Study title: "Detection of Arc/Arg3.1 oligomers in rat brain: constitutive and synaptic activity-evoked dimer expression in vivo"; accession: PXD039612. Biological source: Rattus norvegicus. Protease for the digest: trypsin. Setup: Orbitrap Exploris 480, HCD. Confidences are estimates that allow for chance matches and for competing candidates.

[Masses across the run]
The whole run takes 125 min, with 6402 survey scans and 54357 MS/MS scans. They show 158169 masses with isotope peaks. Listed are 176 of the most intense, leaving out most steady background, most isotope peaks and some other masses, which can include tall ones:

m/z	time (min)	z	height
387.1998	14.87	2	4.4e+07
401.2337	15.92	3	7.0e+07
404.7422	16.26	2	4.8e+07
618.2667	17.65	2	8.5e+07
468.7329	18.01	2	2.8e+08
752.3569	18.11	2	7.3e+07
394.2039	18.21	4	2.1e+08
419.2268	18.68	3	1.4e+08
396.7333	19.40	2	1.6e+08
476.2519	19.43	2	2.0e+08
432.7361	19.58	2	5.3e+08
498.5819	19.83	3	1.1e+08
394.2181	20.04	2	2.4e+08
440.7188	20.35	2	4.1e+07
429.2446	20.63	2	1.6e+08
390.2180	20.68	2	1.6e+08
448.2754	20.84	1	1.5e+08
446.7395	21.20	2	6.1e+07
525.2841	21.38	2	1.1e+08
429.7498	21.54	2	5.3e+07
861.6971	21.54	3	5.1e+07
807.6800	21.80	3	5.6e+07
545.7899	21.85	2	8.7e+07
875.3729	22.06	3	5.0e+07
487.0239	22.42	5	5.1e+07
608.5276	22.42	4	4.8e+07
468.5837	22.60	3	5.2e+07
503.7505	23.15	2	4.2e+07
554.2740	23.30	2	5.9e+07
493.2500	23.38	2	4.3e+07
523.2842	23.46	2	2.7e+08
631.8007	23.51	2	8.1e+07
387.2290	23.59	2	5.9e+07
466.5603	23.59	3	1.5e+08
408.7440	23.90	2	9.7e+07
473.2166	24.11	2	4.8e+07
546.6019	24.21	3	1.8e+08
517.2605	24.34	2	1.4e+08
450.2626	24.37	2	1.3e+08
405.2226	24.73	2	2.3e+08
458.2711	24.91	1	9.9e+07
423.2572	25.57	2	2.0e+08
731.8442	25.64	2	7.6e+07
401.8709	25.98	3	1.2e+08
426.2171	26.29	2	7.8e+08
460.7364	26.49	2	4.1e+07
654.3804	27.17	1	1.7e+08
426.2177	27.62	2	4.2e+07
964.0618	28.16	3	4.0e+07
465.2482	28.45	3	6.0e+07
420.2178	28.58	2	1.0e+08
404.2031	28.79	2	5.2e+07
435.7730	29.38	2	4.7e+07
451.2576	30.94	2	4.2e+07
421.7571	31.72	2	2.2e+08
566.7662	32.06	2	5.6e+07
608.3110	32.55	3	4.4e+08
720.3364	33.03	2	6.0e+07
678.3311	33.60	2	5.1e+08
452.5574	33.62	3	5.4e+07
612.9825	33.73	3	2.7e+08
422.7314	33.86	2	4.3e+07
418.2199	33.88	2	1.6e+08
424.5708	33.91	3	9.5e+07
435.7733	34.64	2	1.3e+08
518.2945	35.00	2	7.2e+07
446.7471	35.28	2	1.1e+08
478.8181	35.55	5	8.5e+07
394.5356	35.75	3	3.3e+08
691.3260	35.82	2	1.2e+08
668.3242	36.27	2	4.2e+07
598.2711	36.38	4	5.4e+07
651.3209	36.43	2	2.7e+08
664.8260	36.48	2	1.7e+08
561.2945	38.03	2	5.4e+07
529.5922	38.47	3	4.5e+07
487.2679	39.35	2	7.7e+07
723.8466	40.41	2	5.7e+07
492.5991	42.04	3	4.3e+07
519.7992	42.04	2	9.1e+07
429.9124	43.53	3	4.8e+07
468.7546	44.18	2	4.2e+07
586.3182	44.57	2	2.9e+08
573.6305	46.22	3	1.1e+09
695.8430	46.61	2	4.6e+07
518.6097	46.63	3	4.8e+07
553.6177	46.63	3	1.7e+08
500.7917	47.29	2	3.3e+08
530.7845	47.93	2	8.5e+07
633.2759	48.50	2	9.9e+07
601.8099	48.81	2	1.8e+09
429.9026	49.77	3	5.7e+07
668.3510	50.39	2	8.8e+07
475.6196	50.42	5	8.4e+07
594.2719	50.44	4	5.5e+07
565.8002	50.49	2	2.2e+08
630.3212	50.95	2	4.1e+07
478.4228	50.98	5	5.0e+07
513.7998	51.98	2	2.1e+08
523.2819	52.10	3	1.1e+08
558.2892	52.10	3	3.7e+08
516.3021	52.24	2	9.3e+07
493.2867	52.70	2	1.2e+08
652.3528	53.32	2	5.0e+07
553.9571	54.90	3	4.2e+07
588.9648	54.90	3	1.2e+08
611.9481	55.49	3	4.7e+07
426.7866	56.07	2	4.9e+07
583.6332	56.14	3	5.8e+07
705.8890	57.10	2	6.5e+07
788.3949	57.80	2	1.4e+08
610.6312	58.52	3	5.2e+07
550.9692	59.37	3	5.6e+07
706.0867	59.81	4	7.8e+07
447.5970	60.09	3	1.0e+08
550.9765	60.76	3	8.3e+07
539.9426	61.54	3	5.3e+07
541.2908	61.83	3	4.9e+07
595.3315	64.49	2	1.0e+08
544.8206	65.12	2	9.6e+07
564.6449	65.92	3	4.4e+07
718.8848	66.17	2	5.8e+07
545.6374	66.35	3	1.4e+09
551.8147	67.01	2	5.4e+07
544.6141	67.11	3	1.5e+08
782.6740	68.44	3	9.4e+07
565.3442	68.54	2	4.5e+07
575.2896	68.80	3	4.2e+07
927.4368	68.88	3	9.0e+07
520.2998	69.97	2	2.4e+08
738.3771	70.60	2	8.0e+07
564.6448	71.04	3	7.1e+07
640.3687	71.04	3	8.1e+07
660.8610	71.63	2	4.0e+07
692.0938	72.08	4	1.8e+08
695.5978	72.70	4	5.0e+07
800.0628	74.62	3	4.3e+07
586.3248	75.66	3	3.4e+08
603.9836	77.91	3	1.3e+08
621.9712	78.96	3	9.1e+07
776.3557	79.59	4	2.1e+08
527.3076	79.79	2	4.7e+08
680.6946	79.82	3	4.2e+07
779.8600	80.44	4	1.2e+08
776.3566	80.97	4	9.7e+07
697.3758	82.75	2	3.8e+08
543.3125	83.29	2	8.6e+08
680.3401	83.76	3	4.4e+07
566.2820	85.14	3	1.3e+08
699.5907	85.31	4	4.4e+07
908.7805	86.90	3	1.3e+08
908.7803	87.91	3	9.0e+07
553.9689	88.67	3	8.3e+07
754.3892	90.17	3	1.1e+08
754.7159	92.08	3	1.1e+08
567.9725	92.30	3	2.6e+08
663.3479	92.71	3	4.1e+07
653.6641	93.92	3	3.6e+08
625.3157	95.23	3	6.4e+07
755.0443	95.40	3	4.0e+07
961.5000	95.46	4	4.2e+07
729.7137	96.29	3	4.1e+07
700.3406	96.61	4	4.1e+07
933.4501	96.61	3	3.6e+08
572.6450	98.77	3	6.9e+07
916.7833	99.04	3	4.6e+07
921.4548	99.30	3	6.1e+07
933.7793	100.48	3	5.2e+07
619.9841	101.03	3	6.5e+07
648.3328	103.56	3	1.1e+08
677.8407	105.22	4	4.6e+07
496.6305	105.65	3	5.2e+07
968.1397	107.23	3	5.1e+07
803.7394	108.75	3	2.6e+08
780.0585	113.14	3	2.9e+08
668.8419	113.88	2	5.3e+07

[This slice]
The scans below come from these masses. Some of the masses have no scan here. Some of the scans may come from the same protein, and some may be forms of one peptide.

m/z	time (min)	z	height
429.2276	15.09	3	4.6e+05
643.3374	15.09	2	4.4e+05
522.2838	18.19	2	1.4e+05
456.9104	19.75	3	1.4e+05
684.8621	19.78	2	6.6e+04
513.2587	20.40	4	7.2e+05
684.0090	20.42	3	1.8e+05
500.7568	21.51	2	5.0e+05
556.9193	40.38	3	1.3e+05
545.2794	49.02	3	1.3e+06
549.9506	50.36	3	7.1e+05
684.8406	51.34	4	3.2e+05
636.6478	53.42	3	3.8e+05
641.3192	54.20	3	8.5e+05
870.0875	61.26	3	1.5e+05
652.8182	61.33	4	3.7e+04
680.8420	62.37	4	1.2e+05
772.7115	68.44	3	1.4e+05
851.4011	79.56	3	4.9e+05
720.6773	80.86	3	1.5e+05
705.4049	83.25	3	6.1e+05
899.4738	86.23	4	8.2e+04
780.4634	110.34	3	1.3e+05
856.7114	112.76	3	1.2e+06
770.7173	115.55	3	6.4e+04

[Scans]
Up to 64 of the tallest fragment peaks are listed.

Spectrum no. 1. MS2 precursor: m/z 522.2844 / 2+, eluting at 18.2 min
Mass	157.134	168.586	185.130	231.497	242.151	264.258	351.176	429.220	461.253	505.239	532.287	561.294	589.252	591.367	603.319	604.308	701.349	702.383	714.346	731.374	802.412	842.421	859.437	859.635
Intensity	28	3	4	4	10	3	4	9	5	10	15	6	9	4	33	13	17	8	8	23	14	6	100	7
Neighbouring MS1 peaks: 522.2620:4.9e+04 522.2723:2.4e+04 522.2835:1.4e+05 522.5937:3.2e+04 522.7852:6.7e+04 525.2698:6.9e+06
Interpretation: AIGAQANVGSR, probability 99%
Source protein: BRISC and BRCA1-A complex member 1 (Babam1, Q5XIJ6)
Peak annotations: y5 at 532.287, y6 at 603.319, y7 at 731.374, y8 at 802.412, y9 at 859.437, b2 at 185.130, b3 at 242.151, y7-NH3 at 714.346, y9-NH3 at 842.421, a2 at 157.134

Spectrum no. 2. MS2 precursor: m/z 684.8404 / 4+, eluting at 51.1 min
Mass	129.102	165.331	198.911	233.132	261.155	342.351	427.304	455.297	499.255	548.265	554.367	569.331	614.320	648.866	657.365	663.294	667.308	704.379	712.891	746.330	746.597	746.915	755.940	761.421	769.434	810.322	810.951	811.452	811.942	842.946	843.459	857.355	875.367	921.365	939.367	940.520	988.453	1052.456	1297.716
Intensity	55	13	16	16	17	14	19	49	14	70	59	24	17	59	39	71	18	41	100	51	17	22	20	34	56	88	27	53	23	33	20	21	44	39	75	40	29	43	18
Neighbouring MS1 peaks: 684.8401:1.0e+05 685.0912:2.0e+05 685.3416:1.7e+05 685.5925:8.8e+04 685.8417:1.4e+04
Interpretation: KLNVVEQEKIDQLM[Oxidation]IEM[Oxidation]DGTENK, probability 99%
Source protein: Alpha-enolase (Eno1, P04764)
Peak annotations: y2 at 261.155, y5 at 548.265, y6 at 663.294, y7 at 810.322, y8 at 939.367, y9 at 1052.456, b4 at 455.297, b5 at 554.367, b7 at 811.452, b8 at 940.520, b11++ at 648.866, b12++ at 712.891, b13++ at 769.434, b14++ at 842.946, y1-H2O at 129.102, y7-CH4SO at 746.330, y8-CH4SO at 875.367, y8-H2O at 921.365, y9-CH4SO at 988.453, b12-NH3++ at 704.379, a4 at 427.304

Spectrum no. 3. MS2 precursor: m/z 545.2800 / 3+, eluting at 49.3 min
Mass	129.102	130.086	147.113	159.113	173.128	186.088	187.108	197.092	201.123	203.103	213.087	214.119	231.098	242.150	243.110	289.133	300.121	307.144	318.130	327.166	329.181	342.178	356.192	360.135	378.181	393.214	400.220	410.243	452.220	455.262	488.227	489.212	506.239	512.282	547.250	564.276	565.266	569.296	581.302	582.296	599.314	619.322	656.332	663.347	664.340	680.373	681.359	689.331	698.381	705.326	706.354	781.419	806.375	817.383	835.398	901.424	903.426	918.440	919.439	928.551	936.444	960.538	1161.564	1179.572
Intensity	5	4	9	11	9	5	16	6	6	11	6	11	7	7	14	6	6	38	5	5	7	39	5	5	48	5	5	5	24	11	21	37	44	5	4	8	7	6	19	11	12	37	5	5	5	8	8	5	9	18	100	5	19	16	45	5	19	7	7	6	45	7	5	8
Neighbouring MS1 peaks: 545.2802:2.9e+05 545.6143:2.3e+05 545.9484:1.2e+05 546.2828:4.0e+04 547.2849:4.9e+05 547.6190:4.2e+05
Interpretation: VNQIGSVTESLQAC[Carbamidomethyl]K, probability 70% / VNQIGSVTESIQAC[Carbamidomethyl]K, probability 25%
The I/L forms fit the peaks equally well.
Source protein: Alpha-enolase (Eno1, P04764) (or a close relative)
Peak annotations under the best match: y1 at 147.113, y2 at 307.144, y3 at 378.181, y4 at 506.239, y5 at 619.322, y6 at 706.354, y7 at 835.398, y8 at 936.444, y11 at 1179.572, b2 at 214.119, b3 at 342.178, b4 at 455.262, b5 at 512.282, b6 at 599.314, b7 at 698.381, y1-H2O at 129.102, y1-NH3 at 130.086, y2-H2O at 289.133, y4-H2O at 488.227, y4-NH3 at 489.212, y6-NH3 at 689.331, y7-H2O at 817.383, y8-H2O at 918.440, y11-H2O at 1161.564, b2-NH3 at 197.092, b6-H2O at 581.302, b7-H2O at 680.373, b7-NH3 at 681.359, b8-H2O at 781.419, int. SV-CO at 159.113, int. VT-CO at 173.128, int. SV at 187.108, int. VT at 201.123, int. TE-CO at 203.103, int. TE-H2O at 213.087, int. TE at 231.098, int. QI at 242.150, int. NQ at 243.110, int. TES-H2O at 300.121, int. TES at 318.130, int. SLQ at 329.181, int. NQI at 356.192, int. QAC[Carbamidomethyl] at 360.135, int. SLQA at 400.220, y8-H2O isotope at 919.439

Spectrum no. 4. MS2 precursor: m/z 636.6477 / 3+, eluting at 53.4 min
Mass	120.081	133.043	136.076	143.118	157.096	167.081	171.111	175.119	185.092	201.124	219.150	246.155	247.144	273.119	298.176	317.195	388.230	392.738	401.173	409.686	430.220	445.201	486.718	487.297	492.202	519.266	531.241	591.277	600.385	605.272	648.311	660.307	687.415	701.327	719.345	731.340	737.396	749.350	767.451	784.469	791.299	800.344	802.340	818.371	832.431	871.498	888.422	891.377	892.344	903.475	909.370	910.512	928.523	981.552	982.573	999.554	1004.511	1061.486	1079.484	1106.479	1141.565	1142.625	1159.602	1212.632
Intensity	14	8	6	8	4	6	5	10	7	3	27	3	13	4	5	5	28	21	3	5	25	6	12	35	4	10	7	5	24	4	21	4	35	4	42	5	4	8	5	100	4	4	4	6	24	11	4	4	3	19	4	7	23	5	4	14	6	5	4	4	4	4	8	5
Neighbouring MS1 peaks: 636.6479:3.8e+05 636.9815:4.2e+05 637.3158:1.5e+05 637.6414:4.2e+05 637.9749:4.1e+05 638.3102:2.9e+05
Interpretation: FVTDQSAC[Carbamidomethyl]AGSPSLVAAAR, probability 99%
Source protein: Phospholipid phosphatase related 2 (Plppr2, F1LR33)
Peak annotations: y1 at 175.119, y2 at 246.155, y3 at 317.195, y4 at 388.230, y5 at 487.297, y6 at 600.385, y7 at 687.415, y8 at 784.469, y8++ at 392.738, y9 at 871.498, y10 at 928.523, y11 at 999.554, y12 at 1159.602, b2 at 247.144, b5 at 591.277, b7 at 749.350, b8 at 909.370, y8-NH3 at 767.451, y10-H2O at 910.512, y11-H2O at 981.552, y12-H2O at 1141.565, y13-H2O at 1212.632, b4-H2O at 445.201, b6-H2O at 660.307, b7-H2O at 731.340, b8-H2O at 891.377, b8-NH3 at 892.344, a2 at 219.150, int. SP-CO at 157.096, int. SP-H2O at 167.081, int. SP at 185.092, int. VT at 201.124, int. PSL at 298.176, Imm-F at 120.081, Imm-C(cam) at 133.043

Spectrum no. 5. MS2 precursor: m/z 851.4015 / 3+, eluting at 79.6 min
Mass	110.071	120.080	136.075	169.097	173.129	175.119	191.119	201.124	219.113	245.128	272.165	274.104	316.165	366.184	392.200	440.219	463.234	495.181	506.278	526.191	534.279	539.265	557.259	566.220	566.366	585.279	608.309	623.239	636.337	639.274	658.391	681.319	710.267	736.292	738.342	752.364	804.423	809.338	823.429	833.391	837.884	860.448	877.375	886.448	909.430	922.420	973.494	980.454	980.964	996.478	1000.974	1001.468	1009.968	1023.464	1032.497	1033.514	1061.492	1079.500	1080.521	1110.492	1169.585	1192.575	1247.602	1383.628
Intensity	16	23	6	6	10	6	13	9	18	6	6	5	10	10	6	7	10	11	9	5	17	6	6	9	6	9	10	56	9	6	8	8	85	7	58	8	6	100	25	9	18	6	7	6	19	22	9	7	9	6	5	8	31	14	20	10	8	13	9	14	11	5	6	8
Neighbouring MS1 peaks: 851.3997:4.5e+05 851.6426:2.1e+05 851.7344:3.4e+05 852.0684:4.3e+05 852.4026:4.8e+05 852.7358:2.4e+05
Interpretation: AFFPAPPSASPVSGESTIVSGAC[Carbamidomethyl]C[Carbamidomethyl]R, probability 99%
Source protein: Phospholipid phosphatase related 2 (Plppr2, F1LR33)
Peak annotations: y1 at 175.119, y3 at 495.181, y4 at 566.220, y5 at 623.239, y6 at 710.267, y7 at 809.338, y8 at 922.420, y9 at 1023.464, y10 at 1110.492, y20++ at 1009.968, b2 at 219.113, b3 at 366.184, b4 at 463.234, b5 at 534.279, b9 at 886.448, b10 at 973.494, b12 at 1169.585, y20-H2O++ at 1000.974, y20-NH3++ at 1001.468, a2 at 191.119, a5 at 506.278, int. PA at 169.097, int. FP at 245.128, int. SGE at 274.104, int. FPA at 316.165, int. FFP at 392.200, int. PVSGES at 557.259, Imm-F at 120.080

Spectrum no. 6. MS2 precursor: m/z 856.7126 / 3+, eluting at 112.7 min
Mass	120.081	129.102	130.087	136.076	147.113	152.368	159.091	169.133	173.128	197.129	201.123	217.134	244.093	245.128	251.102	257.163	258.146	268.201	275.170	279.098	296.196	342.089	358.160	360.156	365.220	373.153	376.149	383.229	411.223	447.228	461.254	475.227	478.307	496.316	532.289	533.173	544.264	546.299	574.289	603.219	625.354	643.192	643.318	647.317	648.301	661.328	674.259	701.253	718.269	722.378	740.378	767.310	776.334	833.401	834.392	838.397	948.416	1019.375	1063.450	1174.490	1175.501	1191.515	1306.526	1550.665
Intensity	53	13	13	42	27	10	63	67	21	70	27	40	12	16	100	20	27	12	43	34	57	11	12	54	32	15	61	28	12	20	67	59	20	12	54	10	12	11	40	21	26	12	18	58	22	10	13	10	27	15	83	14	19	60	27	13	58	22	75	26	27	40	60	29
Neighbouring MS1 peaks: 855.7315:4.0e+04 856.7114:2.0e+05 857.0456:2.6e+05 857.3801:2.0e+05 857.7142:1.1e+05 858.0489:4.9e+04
Interpretation: DYPVVSIEDPFDQDDWDAWQK, probability 99%
Source protein: Alpha-enolase (Eno1, P04764)
Peak annotations: y1 at 147.113, y2 at 275.170, y3 at 461.254, y4 at 532.289, y5 at 647.317, y6 at 833.401, y7 at 948.416, y8 at 1063.450, y9 at 1191.515, y10 at 1306.526, y12 at 1550.665, b2 at 279.098, b3 at 376.149, b4 at 475.227, b5 at 574.289, b6 at 661.328, y1-H2O at 129.102, y1-NH3 at 130.087, y2-H2O at 257.163, y2-NH3 at 258.146, y9-NH3 at 1174.490, y12-NH3++ at 767.310, b6-H2O at 643.318, a2 at 251.102, a4 at 447.228, int. PV-CO at 169.133, int. SI-CO at 173.128, int. PV at 197.129, int. SI at 201.123, int. PF-CO at 217.134, int. DQ at 244.093, int. PF at 245.128, int. PVV at 296.196, int. IED at 358.160, int. DPF at 360.156, int. WDA at 373.153, int. PVVS at 383.229, int. PVVSI at 496.316, int. PVVSIE at 625.354, int. PFDQDD at 718.269, Imm-F at 120.081, Imm-Y at 136.076, Imm-W at 159.091, y9-NH3 isotope at 1175.501

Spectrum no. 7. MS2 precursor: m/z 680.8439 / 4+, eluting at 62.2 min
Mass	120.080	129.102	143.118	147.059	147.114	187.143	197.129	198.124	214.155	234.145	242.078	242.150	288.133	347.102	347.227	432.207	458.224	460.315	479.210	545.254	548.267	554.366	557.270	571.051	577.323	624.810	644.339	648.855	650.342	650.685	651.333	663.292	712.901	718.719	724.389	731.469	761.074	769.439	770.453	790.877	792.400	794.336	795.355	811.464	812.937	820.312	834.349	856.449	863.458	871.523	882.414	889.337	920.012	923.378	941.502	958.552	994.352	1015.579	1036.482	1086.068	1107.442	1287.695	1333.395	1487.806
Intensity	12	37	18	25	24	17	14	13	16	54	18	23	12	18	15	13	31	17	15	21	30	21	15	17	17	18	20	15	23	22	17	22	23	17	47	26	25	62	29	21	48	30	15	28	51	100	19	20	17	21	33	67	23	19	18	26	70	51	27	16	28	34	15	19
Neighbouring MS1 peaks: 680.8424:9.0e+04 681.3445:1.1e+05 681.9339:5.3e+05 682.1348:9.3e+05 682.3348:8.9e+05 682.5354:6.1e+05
Relative to scan 2, the neutral mass is about 15.99 Da lighter. Recurring here: that scan's b5, b7, b11++, b12++, b13++, y5 and y6. Moved by the same mass: scan 2's y7 to 794.336, y8 to 923.378.
Interpretation: KLNVVEQEKIDQLM[Oxidation]IEMDGTENK, probability 90%
Source protein: Alpha-enolase (Eno1, P04764)
Peak annotations: y1 at 147.114, y5 at 548.267, y6 at 663.292, y7 at 794.336, y8 at 923.378, b5 at 554.366, b7 at 811.464, b11++ at 648.855, b12++ at 712.901, b13++ at 769.439, y1-H2O at 129.102, y15-NH3++ at 882.414

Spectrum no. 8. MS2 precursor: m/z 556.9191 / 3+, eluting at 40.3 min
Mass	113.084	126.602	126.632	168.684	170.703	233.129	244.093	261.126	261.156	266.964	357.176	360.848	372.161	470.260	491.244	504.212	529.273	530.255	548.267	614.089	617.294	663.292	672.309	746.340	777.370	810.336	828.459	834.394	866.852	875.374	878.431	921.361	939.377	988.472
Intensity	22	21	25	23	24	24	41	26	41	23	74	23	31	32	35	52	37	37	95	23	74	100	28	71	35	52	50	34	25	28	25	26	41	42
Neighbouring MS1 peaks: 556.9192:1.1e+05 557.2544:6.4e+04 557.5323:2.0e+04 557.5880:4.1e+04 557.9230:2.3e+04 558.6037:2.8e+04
Compared with scan 2, this peptide measures about 1067.60 Da lighter. The peaks in common include scan 2's y2, y5, y6, y7 and y8.
Interpretation: IDQLM[Oxidation]IEM[Oxidation]DGTENK, probability 99%
Source protein: Alpha-enolase (Eno1, P04764)
Peak annotations: y2 at 261.156, y4 at 491.244, y5 at 548.267, y6 at 663.292, y7 at 810.336, y8 at 939.377, b3 at 357.176, b4 at 470.260, b5 at 617.294, y5-H2O at 530.255, y8-CH4SO at 875.374, y8-H2O at 921.361, int. LM[Oxidation]-CO at 233.129, int. DQ at 244.093, int. LM[Oxidation] at 261.126, int. DQLM[Oxidation] at 504.212

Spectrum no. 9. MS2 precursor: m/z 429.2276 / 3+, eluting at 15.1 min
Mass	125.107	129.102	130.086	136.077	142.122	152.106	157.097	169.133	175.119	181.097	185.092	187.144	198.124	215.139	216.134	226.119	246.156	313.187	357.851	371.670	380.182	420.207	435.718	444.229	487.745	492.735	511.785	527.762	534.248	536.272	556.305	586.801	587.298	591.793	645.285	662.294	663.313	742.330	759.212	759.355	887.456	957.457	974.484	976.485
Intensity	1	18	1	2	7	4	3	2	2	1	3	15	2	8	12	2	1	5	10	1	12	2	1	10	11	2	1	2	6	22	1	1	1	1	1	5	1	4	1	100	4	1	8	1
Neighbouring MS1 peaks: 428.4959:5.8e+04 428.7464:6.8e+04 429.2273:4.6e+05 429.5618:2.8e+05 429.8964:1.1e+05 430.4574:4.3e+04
Interpretation: LTPSKPQNC[Propionamide]AR, probability 90%
Source protein: Phospholipid phosphatase related 2 (Plppr2, F1LR33)
Peak annotations: y1 at 175.119, y2 at 246.156, y3 at 420.207, y4 at 534.248, y6 at 759.355, y6++ at 380.182, y7 at 887.456, y7++ at 444.229, y8 at 974.484, y8++ at 487.745, y9++ at 536.272, y9+++ at 357.851, y10++ at 586.801, b2 at 215.139, y6-NH3 at 742.330, y6-NH3++ at 371.670, y7-NH3++ at 435.718, y8-NH3 at 957.457, y9-NH3++ at 527.762, a2 at 187.144, int. PS-CO at 157.097, int. PS at 185.092, int. PQ-CO at 198.124, int. SK at 216.134, int. PQ at 226.119, int. PSK at 313.187, y10++ isotope at 587.298

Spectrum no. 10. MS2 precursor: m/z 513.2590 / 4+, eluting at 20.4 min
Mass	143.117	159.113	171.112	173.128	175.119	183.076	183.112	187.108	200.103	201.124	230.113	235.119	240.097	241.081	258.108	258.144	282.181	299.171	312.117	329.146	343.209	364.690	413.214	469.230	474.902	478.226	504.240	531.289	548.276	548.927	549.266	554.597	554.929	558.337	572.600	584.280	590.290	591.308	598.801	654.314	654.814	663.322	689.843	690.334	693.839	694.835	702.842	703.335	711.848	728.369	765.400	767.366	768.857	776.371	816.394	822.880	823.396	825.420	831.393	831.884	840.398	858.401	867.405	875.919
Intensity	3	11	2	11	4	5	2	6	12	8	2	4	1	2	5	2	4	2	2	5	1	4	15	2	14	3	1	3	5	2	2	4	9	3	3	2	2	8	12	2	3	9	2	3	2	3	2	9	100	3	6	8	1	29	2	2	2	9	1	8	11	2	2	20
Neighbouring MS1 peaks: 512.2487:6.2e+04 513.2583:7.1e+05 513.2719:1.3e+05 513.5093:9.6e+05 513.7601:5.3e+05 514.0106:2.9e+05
Interpretation: LSVAQEPETC[Carbamidomethyl]R[Methyl]PHSTPAR, probability 90%
Source protein: Phospholipid phosphatase related 2 (Plppr2, F1LR33)
Peak annotations: y1 at 175.119, y3 at 343.209, y5 at 531.289, y7 at 765.400, y9++ at 548.276, y10++ at 598.801, y11++ at 663.322, y12++ at 711.848, y12+++ at 474.902, y13++ at 776.371, y14++ at 840.398, y15++ at 875.919, y15+++ at 584.280, b2 at 201.124, y10-NH3++ at 590.290, y11-H2O++ at 654.314, y11-NH3++ at 654.814, y12-H2O++ at 702.842, y12-NH3++ at 703.335, y13-H2O++ at 767.366, y14-H2O++ at 831.393, y14-NH3++ at 831.884, y15-NH3++ at 867.405, b2-H2O at 183.112, b3-H2O at 282.181, a2 at 173.128, int. VA-CO at 143.117, int. SV-CO at 159.113, int. VA at 171.112, int. SV at 187.108, int. AQ at 200.103, int. QE-CO at 230.113, int. PH at 235.119, int. QE-H2O at 240.097, int. QE at 258.108, int. SVA at 258.144, int. VAQ at 299.171, int. AQE at 329.146

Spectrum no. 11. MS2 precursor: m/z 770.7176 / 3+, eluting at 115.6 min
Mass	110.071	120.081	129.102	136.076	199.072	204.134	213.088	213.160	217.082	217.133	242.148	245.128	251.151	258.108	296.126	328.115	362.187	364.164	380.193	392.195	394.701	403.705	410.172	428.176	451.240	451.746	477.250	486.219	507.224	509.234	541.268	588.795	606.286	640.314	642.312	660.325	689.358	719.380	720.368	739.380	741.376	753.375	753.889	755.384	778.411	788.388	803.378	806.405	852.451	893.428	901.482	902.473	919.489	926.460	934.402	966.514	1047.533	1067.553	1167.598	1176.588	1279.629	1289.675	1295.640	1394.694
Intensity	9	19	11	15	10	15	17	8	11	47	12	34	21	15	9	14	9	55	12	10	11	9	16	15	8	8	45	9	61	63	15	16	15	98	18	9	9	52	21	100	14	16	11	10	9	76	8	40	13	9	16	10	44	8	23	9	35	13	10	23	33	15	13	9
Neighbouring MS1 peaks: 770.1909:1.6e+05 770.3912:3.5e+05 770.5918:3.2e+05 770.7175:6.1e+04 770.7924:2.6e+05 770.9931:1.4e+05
Interpretation: unknown
Seems to contain ions of: HLEEPLSLQELDTSSGVLLPFFDPDTNIVYLC[Carbamidomethyl]GK, 5+, precursor 770.19. Ions: y2 at 204.134, b2 at 251.151, y3 at 364.164, b3 at 380.193, y4 at 477.250, b4 at 509.234, b5 at 606.286, y5 at 640.314, y6 at 739.380, b7 at 806.405, b8 at 919.489, y8 at 966.514, y9 at 1067.553, b10 at 1176.588, y11 at 1279.629, b11 at 1289.675

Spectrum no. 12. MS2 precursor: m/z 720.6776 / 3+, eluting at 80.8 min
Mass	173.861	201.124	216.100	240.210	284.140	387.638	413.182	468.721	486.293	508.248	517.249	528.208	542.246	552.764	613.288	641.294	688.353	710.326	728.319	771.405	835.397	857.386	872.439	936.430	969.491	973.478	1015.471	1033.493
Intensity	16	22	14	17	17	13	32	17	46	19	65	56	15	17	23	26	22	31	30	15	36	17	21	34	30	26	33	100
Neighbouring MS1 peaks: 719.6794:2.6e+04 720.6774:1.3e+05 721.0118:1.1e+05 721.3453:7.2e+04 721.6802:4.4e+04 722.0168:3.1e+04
Interpretation: LSPWEDLSQAPTM[Oxidation]DSPLEK, probability 99%
Source protein: Phospholipid phosphatase related 2 (Plppr2, F1LR33)
Peak annotations: y4 at 486.293, y6 at 688.353, y7 at 835.397, y8 at 936.430, y8++ at 468.721, y9 at 1033.493, y9++ at 517.249, y10++ at 552.764, b2 at 201.124, b5 at 613.288, b6 at 728.319, y8-CH4SO at 872.439, y9-CH4SO at 969.491, y9-H2O at 1015.471, y9-H2O++ at 508.248, b6-H2O at 710.326, int. SQ at 216.100, int. PW at 284.140, int. PWE at 413.182, int. PWED at 528.208, int. PWEDL at 641.294

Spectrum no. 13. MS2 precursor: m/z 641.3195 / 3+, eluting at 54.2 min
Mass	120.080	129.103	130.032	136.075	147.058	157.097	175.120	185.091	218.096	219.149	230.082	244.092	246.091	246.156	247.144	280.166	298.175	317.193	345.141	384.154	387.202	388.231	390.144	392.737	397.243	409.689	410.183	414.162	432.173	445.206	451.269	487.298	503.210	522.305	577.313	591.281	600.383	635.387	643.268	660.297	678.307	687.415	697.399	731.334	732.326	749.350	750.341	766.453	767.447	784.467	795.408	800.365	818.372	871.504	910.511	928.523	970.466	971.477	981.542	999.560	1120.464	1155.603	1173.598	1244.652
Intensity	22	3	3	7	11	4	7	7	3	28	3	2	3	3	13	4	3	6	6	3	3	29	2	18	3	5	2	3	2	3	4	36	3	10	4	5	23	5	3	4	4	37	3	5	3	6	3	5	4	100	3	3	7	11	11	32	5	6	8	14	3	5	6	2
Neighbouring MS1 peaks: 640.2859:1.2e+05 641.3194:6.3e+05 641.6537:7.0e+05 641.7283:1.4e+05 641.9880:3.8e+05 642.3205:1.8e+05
Relative to scan 4, this peptide measures about 14.02 Da heavier. Shared peaks include scan 4's y5, y6, y7, y8, y8++, y9, y10 and y11. Shifted by that mass: scan 4's y12 to 1173.598.
Interpretation: FVTDQSAC[Propionamide]AGSPSLVAAAR, probability 90%
Source protein: Phospholipid phosphatase related 2 (Plppr2, F1LR33)
Peak annotations: y1 at 175.120, y2 at 246.156, y3 at 317.193, y4 at 388.231, y5 at 487.298, y6 at 600.383, y7 at 687.415, y8 at 784.467, y8++ at 392.737, y9 at 871.504, y10 at 928.523, y11 at 999.560, y12 at 1173.598, y13 at 1244.652, b2 at 247.144, b5 at 591.281, b6 at 678.307, b7 at 749.350, y8-H2O at 766.453, y8-NH3 at 767.447, y10-H2O at 910.511, y11-H2O at 981.542, y12-H2O at 1155.603, b4-H2O at 445.206, b6-H2O at 660.297, b7-H2O at 731.334, b7-NH3 at 732.326, b11-H2O at 1120.464, a2 at 219.149, int. SP-CO at 157.097, int. SP at 185.091, int. AC[Propionamide]-CO at 218.096, int. DQ at 244.092, int. AC[Propionamide] at 246.091, int. PSL-H2O at 280.166, int. PSL at 298.175, int. TDQ at 345.141, int. C[Propionamide]AGS at 390.144, int. PSLV at 397.243, int. TDQS at 432.173, Imm-F at 120.080

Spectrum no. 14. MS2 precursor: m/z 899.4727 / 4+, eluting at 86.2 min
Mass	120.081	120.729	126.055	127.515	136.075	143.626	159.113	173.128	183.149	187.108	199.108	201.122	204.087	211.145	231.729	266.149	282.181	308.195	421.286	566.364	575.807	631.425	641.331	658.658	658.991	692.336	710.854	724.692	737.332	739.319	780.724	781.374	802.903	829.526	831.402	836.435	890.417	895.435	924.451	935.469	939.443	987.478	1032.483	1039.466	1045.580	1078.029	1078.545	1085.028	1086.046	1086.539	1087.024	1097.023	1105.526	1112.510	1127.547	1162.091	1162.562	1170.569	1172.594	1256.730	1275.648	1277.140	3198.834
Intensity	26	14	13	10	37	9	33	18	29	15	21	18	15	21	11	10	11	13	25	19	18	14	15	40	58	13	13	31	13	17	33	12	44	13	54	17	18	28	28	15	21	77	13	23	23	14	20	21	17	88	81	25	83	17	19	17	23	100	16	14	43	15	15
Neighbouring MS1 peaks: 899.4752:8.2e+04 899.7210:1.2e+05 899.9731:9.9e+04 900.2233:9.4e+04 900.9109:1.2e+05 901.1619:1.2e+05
Interpretation: SEPTPLPLPLPLPAPTPSQGPSPSSPGPGGPGGGGGR[Methyl]GR, probability 30% / another sequence or form, probability 70%
Source protein: Phospholipid phosphatase related 2 (Plppr2, F1LR33), if the peptide is right
Peak annotations: y17++ at 710.854, y19++ at 802.903, y20++ at 831.402, y21++ at 895.435, y23++ at 987.478, y23+++ at 658.658, y24+++ at 692.336, y25++ at 1086.539, y25+++ at 724.692, y27++ at 1170.569, y27+++ at 780.724, y29++ at 1275.648, b10 at 1045.580, y25-NH3++ at 1078.029, int. PAP at 266.149, int. LPA at 282.181, int. PLP at 308.195, y23+++ isotope at 658.991

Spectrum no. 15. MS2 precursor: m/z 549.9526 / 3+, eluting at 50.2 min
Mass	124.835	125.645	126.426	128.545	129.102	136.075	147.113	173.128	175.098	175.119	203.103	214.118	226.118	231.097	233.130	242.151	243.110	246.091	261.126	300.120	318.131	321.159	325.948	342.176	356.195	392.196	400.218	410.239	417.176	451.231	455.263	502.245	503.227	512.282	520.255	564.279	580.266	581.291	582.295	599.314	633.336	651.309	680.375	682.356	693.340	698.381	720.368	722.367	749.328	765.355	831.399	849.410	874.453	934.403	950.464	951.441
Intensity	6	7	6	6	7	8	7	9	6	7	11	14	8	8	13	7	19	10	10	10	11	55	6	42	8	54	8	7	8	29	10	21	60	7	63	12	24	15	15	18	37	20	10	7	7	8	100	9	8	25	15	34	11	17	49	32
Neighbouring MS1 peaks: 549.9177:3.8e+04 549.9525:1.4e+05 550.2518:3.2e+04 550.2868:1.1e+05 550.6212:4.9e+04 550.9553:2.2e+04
Interpretation: VNQIGSVTESLQAC[Propionamide]K, probability 60% / VNQIGSVTESIQAC[Propionamide]K, probability 25%
The I/L forms fit the peaks equally well.
Source protein: Alpha-enolase (Eno1, P04764) (or a close relative)
Peak annotations under the best match: y1 at 147.113, y2 at 321.159, y3 at 392.196, y4 at 520.255, y5 at 633.336, y6 at 720.368, y7 at 849.410, y8 at 950.464, b2 at 214.118, b3 at 342.176, b4 at 455.263, b5 at 512.282, b6 at 599.314, b7 at 698.381, y1-H2O at 129.102, y4-H2O at 502.245, y4-NH3 at 503.227, y7-H2O at 831.399, b6-NH3 at 582.295, b7-H2O at 680.375, int. TE-CO at 203.103, int. TE at 231.097, int. QI at 242.151, int. NQ at 243.110, int. AC[Propionamide] at 246.091, int. TES-H2O at 300.120, int. TES at 318.131, int. NQI at 356.195, int. SLQA at 400.218

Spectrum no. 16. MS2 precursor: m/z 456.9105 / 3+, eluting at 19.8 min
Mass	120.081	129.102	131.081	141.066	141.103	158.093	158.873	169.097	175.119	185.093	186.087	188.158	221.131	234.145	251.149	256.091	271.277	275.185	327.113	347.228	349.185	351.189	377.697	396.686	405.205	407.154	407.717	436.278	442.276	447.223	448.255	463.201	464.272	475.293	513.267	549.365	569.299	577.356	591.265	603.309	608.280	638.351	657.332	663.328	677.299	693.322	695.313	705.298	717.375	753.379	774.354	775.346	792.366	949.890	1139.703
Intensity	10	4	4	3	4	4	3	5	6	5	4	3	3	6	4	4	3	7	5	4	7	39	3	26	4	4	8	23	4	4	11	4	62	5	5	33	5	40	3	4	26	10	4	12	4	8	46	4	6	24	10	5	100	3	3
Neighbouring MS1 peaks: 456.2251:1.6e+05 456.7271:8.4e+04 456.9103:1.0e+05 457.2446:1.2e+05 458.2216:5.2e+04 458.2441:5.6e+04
Interpretation: RGHLIPSC[Carbamidomethyl]VSSR, probability 99%
Source protein: Phospholipid phosphatase related 2 (Plppr2, F1LR33)
Peak annotations: y1 at 175.119, y3 at 349.185, y4 at 448.255, y5 at 608.280, y6 at 695.313, y7 at 792.366, y7++ at 396.686, b3 at 351.189, b4 at 464.272, b5 at 577.356, y1-NH3 at 158.093, y6-H2O at 677.299, y7-H2O at 774.354, y7-NH3 at 775.346, y10-H2O++ at 569.299, a4 at 436.278, a5 at 549.365, int. PS at 185.093, int. HL at 251.149

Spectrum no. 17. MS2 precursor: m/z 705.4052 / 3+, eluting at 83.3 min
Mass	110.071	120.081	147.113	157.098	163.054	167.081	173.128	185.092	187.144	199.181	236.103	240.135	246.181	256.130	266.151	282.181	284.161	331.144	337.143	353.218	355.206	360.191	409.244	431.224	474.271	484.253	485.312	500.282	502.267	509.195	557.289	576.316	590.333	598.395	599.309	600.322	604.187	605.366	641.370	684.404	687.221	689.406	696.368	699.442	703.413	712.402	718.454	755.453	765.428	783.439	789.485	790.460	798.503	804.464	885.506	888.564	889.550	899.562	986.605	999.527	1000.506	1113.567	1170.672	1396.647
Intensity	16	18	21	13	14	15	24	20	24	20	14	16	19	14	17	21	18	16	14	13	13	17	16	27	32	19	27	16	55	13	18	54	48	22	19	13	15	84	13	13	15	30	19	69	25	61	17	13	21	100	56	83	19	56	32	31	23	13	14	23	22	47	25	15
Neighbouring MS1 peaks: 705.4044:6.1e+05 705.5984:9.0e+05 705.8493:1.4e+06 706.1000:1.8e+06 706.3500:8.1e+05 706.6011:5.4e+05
Interpretation: LLSYHVSAQNLVAIPVYVK, probability 99%
Source protein: AP-3 complex subunit mu-2 (Ap3m2, P53678)
Peak annotations: y1 at 147.113, y2 at 246.181, y3 at 409.244, y5 at 605.366, y6 at 718.454, y7 at 789.485, y8 at 888.564, b9 at 999.527, b10 at 1113.567, b10++ at 557.289, a2 at 199.181, int. AIP at 282.181, int. PVY at 360.191, Imm-H at 110.071

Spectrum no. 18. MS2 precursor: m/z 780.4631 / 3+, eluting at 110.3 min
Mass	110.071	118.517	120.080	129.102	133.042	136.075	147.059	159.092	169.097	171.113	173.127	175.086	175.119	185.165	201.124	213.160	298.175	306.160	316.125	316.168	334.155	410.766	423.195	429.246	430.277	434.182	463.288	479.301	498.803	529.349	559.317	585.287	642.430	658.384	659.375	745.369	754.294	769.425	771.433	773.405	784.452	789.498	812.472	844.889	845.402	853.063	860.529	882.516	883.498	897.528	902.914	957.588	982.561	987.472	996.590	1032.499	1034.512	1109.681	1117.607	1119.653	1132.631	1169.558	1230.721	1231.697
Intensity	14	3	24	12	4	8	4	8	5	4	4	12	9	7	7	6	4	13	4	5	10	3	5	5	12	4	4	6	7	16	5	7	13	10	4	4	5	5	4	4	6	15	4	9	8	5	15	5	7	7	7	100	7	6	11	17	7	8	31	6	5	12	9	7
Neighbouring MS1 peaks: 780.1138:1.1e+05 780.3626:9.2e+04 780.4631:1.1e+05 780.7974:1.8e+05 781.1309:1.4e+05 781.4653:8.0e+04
Interpretation: LVK[Methyl]PSLC[Carbamidomethyl]LALLC[Carbamidomethyl]PAFLVGVVR, probability 85% / another sequence or form, probability 15%
Source protein: Phospholipid phosphatase related 2 (Plppr2, F1LR33)
Peak annotations: y1 at 175.119, y4 at 430.277, y5 at 529.349, y6 at 642.430, y7 at 789.498, y8 at 860.529, y9 at 957.588, y9++ at 479.301, y10 at 1117.607, y10++ at 559.317, y11 at 1230.721, b2 at 213.160, b7 at 812.472, b8++ at 463.288, b9 at 996.590, b9++ at 498.803, b10 at 1109.681, a2 at 185.165, int. PA at 169.097, int. SL-CO at 173.127, int. SL at 201.124, int. PSL at 298.175, int. PAF at 316.168, Imm-F at 120.080, Imm-C(cam) at 133.042

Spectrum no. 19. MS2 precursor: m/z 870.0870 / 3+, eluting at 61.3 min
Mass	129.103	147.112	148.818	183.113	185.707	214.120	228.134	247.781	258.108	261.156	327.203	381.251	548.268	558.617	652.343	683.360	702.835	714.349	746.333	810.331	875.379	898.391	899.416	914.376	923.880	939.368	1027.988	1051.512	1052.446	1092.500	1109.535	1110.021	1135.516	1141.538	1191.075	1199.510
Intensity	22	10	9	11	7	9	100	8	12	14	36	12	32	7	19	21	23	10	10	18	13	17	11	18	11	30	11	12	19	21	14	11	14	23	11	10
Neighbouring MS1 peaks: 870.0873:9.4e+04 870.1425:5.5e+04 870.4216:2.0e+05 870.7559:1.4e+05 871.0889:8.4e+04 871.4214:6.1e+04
Against scan 2, the neutral mass is about 128.09 Da lighter. The peaks in common include scan 2's y2, y5, y7, y8 and y9. Shifted by that mass: that scan's b4 to 327.203 (b3 here), b7 to 683.360 (b6 here).
Interpretation: LNVVEQEKIDQLM[Oxidation]IEM[Oxidation]DGTENK, probability 99%
Source protein: Alpha-enolase (Eno1, P04764)
Peak annotations: y1 at 147.112, y2 at 261.156, y5 at 548.268, y7 at 810.331, y8 at 939.368, y9 at 1052.446, y10 at 1199.510, y19++ at 1141.538, y20++ at 1191.075, b2 at 228.134, b3 at 327.203, b6 at 683.360, b19++ at 1110.021, y1-H2O at 129.103, y7-CH4SO at 746.333, y8-CH4SO at 875.379, y19-CH4SO++ at 1109.535, int. NV at 214.120, int. EQ at 258.108

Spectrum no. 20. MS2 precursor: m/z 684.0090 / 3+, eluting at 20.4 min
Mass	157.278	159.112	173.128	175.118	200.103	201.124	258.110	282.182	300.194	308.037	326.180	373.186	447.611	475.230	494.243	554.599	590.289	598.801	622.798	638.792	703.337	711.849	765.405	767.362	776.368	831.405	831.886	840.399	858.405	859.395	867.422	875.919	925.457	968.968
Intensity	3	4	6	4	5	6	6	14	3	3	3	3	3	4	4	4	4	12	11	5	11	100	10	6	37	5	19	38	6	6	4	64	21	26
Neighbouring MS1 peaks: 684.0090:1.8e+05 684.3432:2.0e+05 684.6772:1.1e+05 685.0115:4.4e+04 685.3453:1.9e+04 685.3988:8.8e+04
The same neutral mass as scan 10, at another charge and at about the same time. Shared peaks include that scan's b2, y1, y7, y10++, y12++, y13++, y14++ and y15++.
Interpretation: LSVAQEPETC[Carbamidomethyl]R[Methyl]PHSTPAR, probability 85% / another sequence or form, probability 15%
Source protein: Phospholipid phosphatase related 2 (Plppr2, F1LR33)
Peak annotations: y1 at 175.118, y7 at 765.405, y10++ at 598.801, y12++ at 711.849, y13++ at 776.368, y14++ at 840.399, y15++ at 875.919, y16++ at 925.457, y17++ at 968.968, b2 at 201.124, b3 at 300.194, y3-NH3 at 326.180, y10-NH3++ at 590.289, y12-NH3++ at 703.337, y13-H2O++ at 767.362, y14-NH3++ at 831.886, b3-H2O at 282.182, a2 at 173.128, int. AQ at 200.103, int. QE at 258.110

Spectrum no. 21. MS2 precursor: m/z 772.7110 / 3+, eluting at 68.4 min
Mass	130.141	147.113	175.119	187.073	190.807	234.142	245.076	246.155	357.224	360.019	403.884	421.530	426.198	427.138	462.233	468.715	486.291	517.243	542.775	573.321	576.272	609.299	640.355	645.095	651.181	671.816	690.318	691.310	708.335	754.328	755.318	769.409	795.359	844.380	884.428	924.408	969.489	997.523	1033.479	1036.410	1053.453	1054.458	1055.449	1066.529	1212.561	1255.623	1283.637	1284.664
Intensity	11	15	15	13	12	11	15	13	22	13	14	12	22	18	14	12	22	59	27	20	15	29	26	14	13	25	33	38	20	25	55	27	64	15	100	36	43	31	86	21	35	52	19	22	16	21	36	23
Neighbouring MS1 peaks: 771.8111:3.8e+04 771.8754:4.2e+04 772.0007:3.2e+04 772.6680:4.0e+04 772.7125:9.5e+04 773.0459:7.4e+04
Against scan 12, the neutral mass is about 156.10 Da heavier. The peaks in common include that scan's y4, y8++, y9 and y9++. Moved by the same mass: scan 12's b2 to 357.224 (b3 here), b6 to 884.428 (b7 here).
Interpretation: RLSPWEDLSQAPTM[Oxidation]DSPLEK, probability 99%
Source protein: Phospholipid phosphatase related 2 (Plppr2, F1LR33)
Peak annotations: y1 at 147.113, y4 at 486.291, y5 at 573.321, y8++ at 468.715, y9 at 1033.479, y9++ at 517.243, b3 at 357.224, b5 at 640.355, b6 at 769.409, b7 at 884.428, b8 at 997.523, b9++ at 542.775, b11 at 1283.637, y9-CH4SO at 969.489, y12-CH4SO at 1255.623, y13-NH3++ at 708.335, b9-H2O at 1066.529, int. ED at 245.076

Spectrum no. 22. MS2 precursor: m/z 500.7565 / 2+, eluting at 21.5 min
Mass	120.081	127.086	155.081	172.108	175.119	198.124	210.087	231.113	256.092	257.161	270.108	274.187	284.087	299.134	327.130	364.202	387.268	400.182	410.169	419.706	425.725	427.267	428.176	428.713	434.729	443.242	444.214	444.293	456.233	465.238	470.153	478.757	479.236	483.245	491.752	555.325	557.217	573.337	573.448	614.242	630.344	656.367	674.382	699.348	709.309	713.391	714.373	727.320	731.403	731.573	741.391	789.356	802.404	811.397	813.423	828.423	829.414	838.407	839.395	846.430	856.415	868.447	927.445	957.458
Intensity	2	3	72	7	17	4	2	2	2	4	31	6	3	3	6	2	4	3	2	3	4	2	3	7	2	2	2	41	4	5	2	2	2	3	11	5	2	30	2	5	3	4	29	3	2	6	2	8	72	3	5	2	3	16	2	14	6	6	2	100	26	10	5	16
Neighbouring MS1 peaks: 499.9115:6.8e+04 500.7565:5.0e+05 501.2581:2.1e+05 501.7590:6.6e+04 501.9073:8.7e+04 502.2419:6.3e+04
Interpretation: GPDSEQLVR, probability 65% / GDPSEQLVR, probability 5% / another sequence or form, probability 30%
Two adjacent residues could be the other way round.
Peak annotations under the best match: y1 at 175.119, y2 at 274.187, y3 at 387.268, y6 at 731.403, y7 at 846.430, b2 at 155.081, b3 at 270.108, b6 at 614.242, b7 at 727.320, y2-NH3 at 257.161, y6-H2O at 713.391, y6-NH3 at 714.373, y7-H2O at 828.423, b7-H2O at 709.309, a2 at 127.086, prec-H2O++ at 491.752, int. PDSEQ at 557.217

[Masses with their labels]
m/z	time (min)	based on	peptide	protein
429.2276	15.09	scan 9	LTPSKPQNC[Propionamide]AR	Plppr2
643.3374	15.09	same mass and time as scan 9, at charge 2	LTPSKPQNC[Propionamide]AR	Plppr2
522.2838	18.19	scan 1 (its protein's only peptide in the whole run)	AIGAQANVGSR	Babam1 (rests on one peptide)
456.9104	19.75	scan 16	RGHLIPSC[Carbamidomethyl]VSSR	Plppr2
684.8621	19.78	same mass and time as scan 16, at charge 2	RGHLIPSC[Carbamidomethyl]VSSR	Plppr2
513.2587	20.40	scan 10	LSVAQEPETC[Carbamidomethyl]R[Methyl]PHSTPAR	Plppr2
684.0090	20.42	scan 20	LSVAQEPETC[Carbamidomethyl]R[Methyl]PHSTPAR	Plppr2
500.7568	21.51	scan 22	GPDSEQLVR (uncertain)	-
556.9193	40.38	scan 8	IDQLM[Oxidation]IEM[Oxidation]DGTENK	Eno1
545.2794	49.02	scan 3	VNQIGSVTESLQAC[Carbamidomethyl]K (I or L uncertain)	Eno1 (or a close relative)
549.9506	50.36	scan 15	VNQIGSVTESLQAC[Propionamide]K (I or L uncertain)	Eno1 (or a close relative)
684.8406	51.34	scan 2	KLNVVEQEKIDQLM[Oxidation]IEM[Oxidation]DGTENK	Eno1
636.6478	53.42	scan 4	FVTDQSAC[Carbamidomethyl]AGSPSLVAAAR	Plppr2
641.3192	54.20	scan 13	FVTDQSAC[Propionamide]AGSPSLVAAAR	Plppr2
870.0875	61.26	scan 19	LNVVEQEKIDQLM[Oxidation]IEM[Oxidation]DGTENK	Eno1
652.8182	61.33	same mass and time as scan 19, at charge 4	LNVVEQEKIDQLM[Oxidation]IEM[Oxidation]DGTENK	Eno1
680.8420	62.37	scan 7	KLNVVEQEKIDQLM[Oxidation]IEMDGTENK	Eno1
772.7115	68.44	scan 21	RLSPWEDLSQAPTM[Oxidation]DSPLEK	Plppr2
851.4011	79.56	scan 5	AFFPAPPSASPVSGESTIVSGAC[Carbamidomethyl]C[Carbamidomethyl]R	Plppr2
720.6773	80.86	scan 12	LSPWEDLSQAPTM[Oxidation]DSPLEK	Plppr2
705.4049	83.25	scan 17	LLSYHVSAQNLVAIPVYVK	Ap3m2
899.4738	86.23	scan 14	SEPTPLPLPLPLPAPTPSQGPSPSSPGPGGPGGGGGR[Methyl]GR (only a guess)	Plppr2, if the peptide is right
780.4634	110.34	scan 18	LVK[Methyl]PSLC[Carbamidomethyl]LALLC[Carbamidomethyl]PAFLVGVVR	Plppr2
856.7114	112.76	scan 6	DYPVVSIEDPFDQDDWDAWQK	Eno1
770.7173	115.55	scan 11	unknown	-

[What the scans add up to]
- Scans 2, 3, 6, 7, 8, 15 and 19: 5 peptides of Alpha-enolase (Eno1, P04764). These scans cover residues 81-103, 286-306 and 344-358 of its 434 residues. 1 of the peptides could also come from a close relative.
- Scans 4, 5, 9, 10, 12, 13, 16, 18, 20 and 21: 8 peptides of Phospholipid phosphatase related 2 (Plppr2, F1LR33). These scans cover residues 94-118, 184-202, 235-255 and 297-357 of its 452 residues. Scan 14 may belong here too.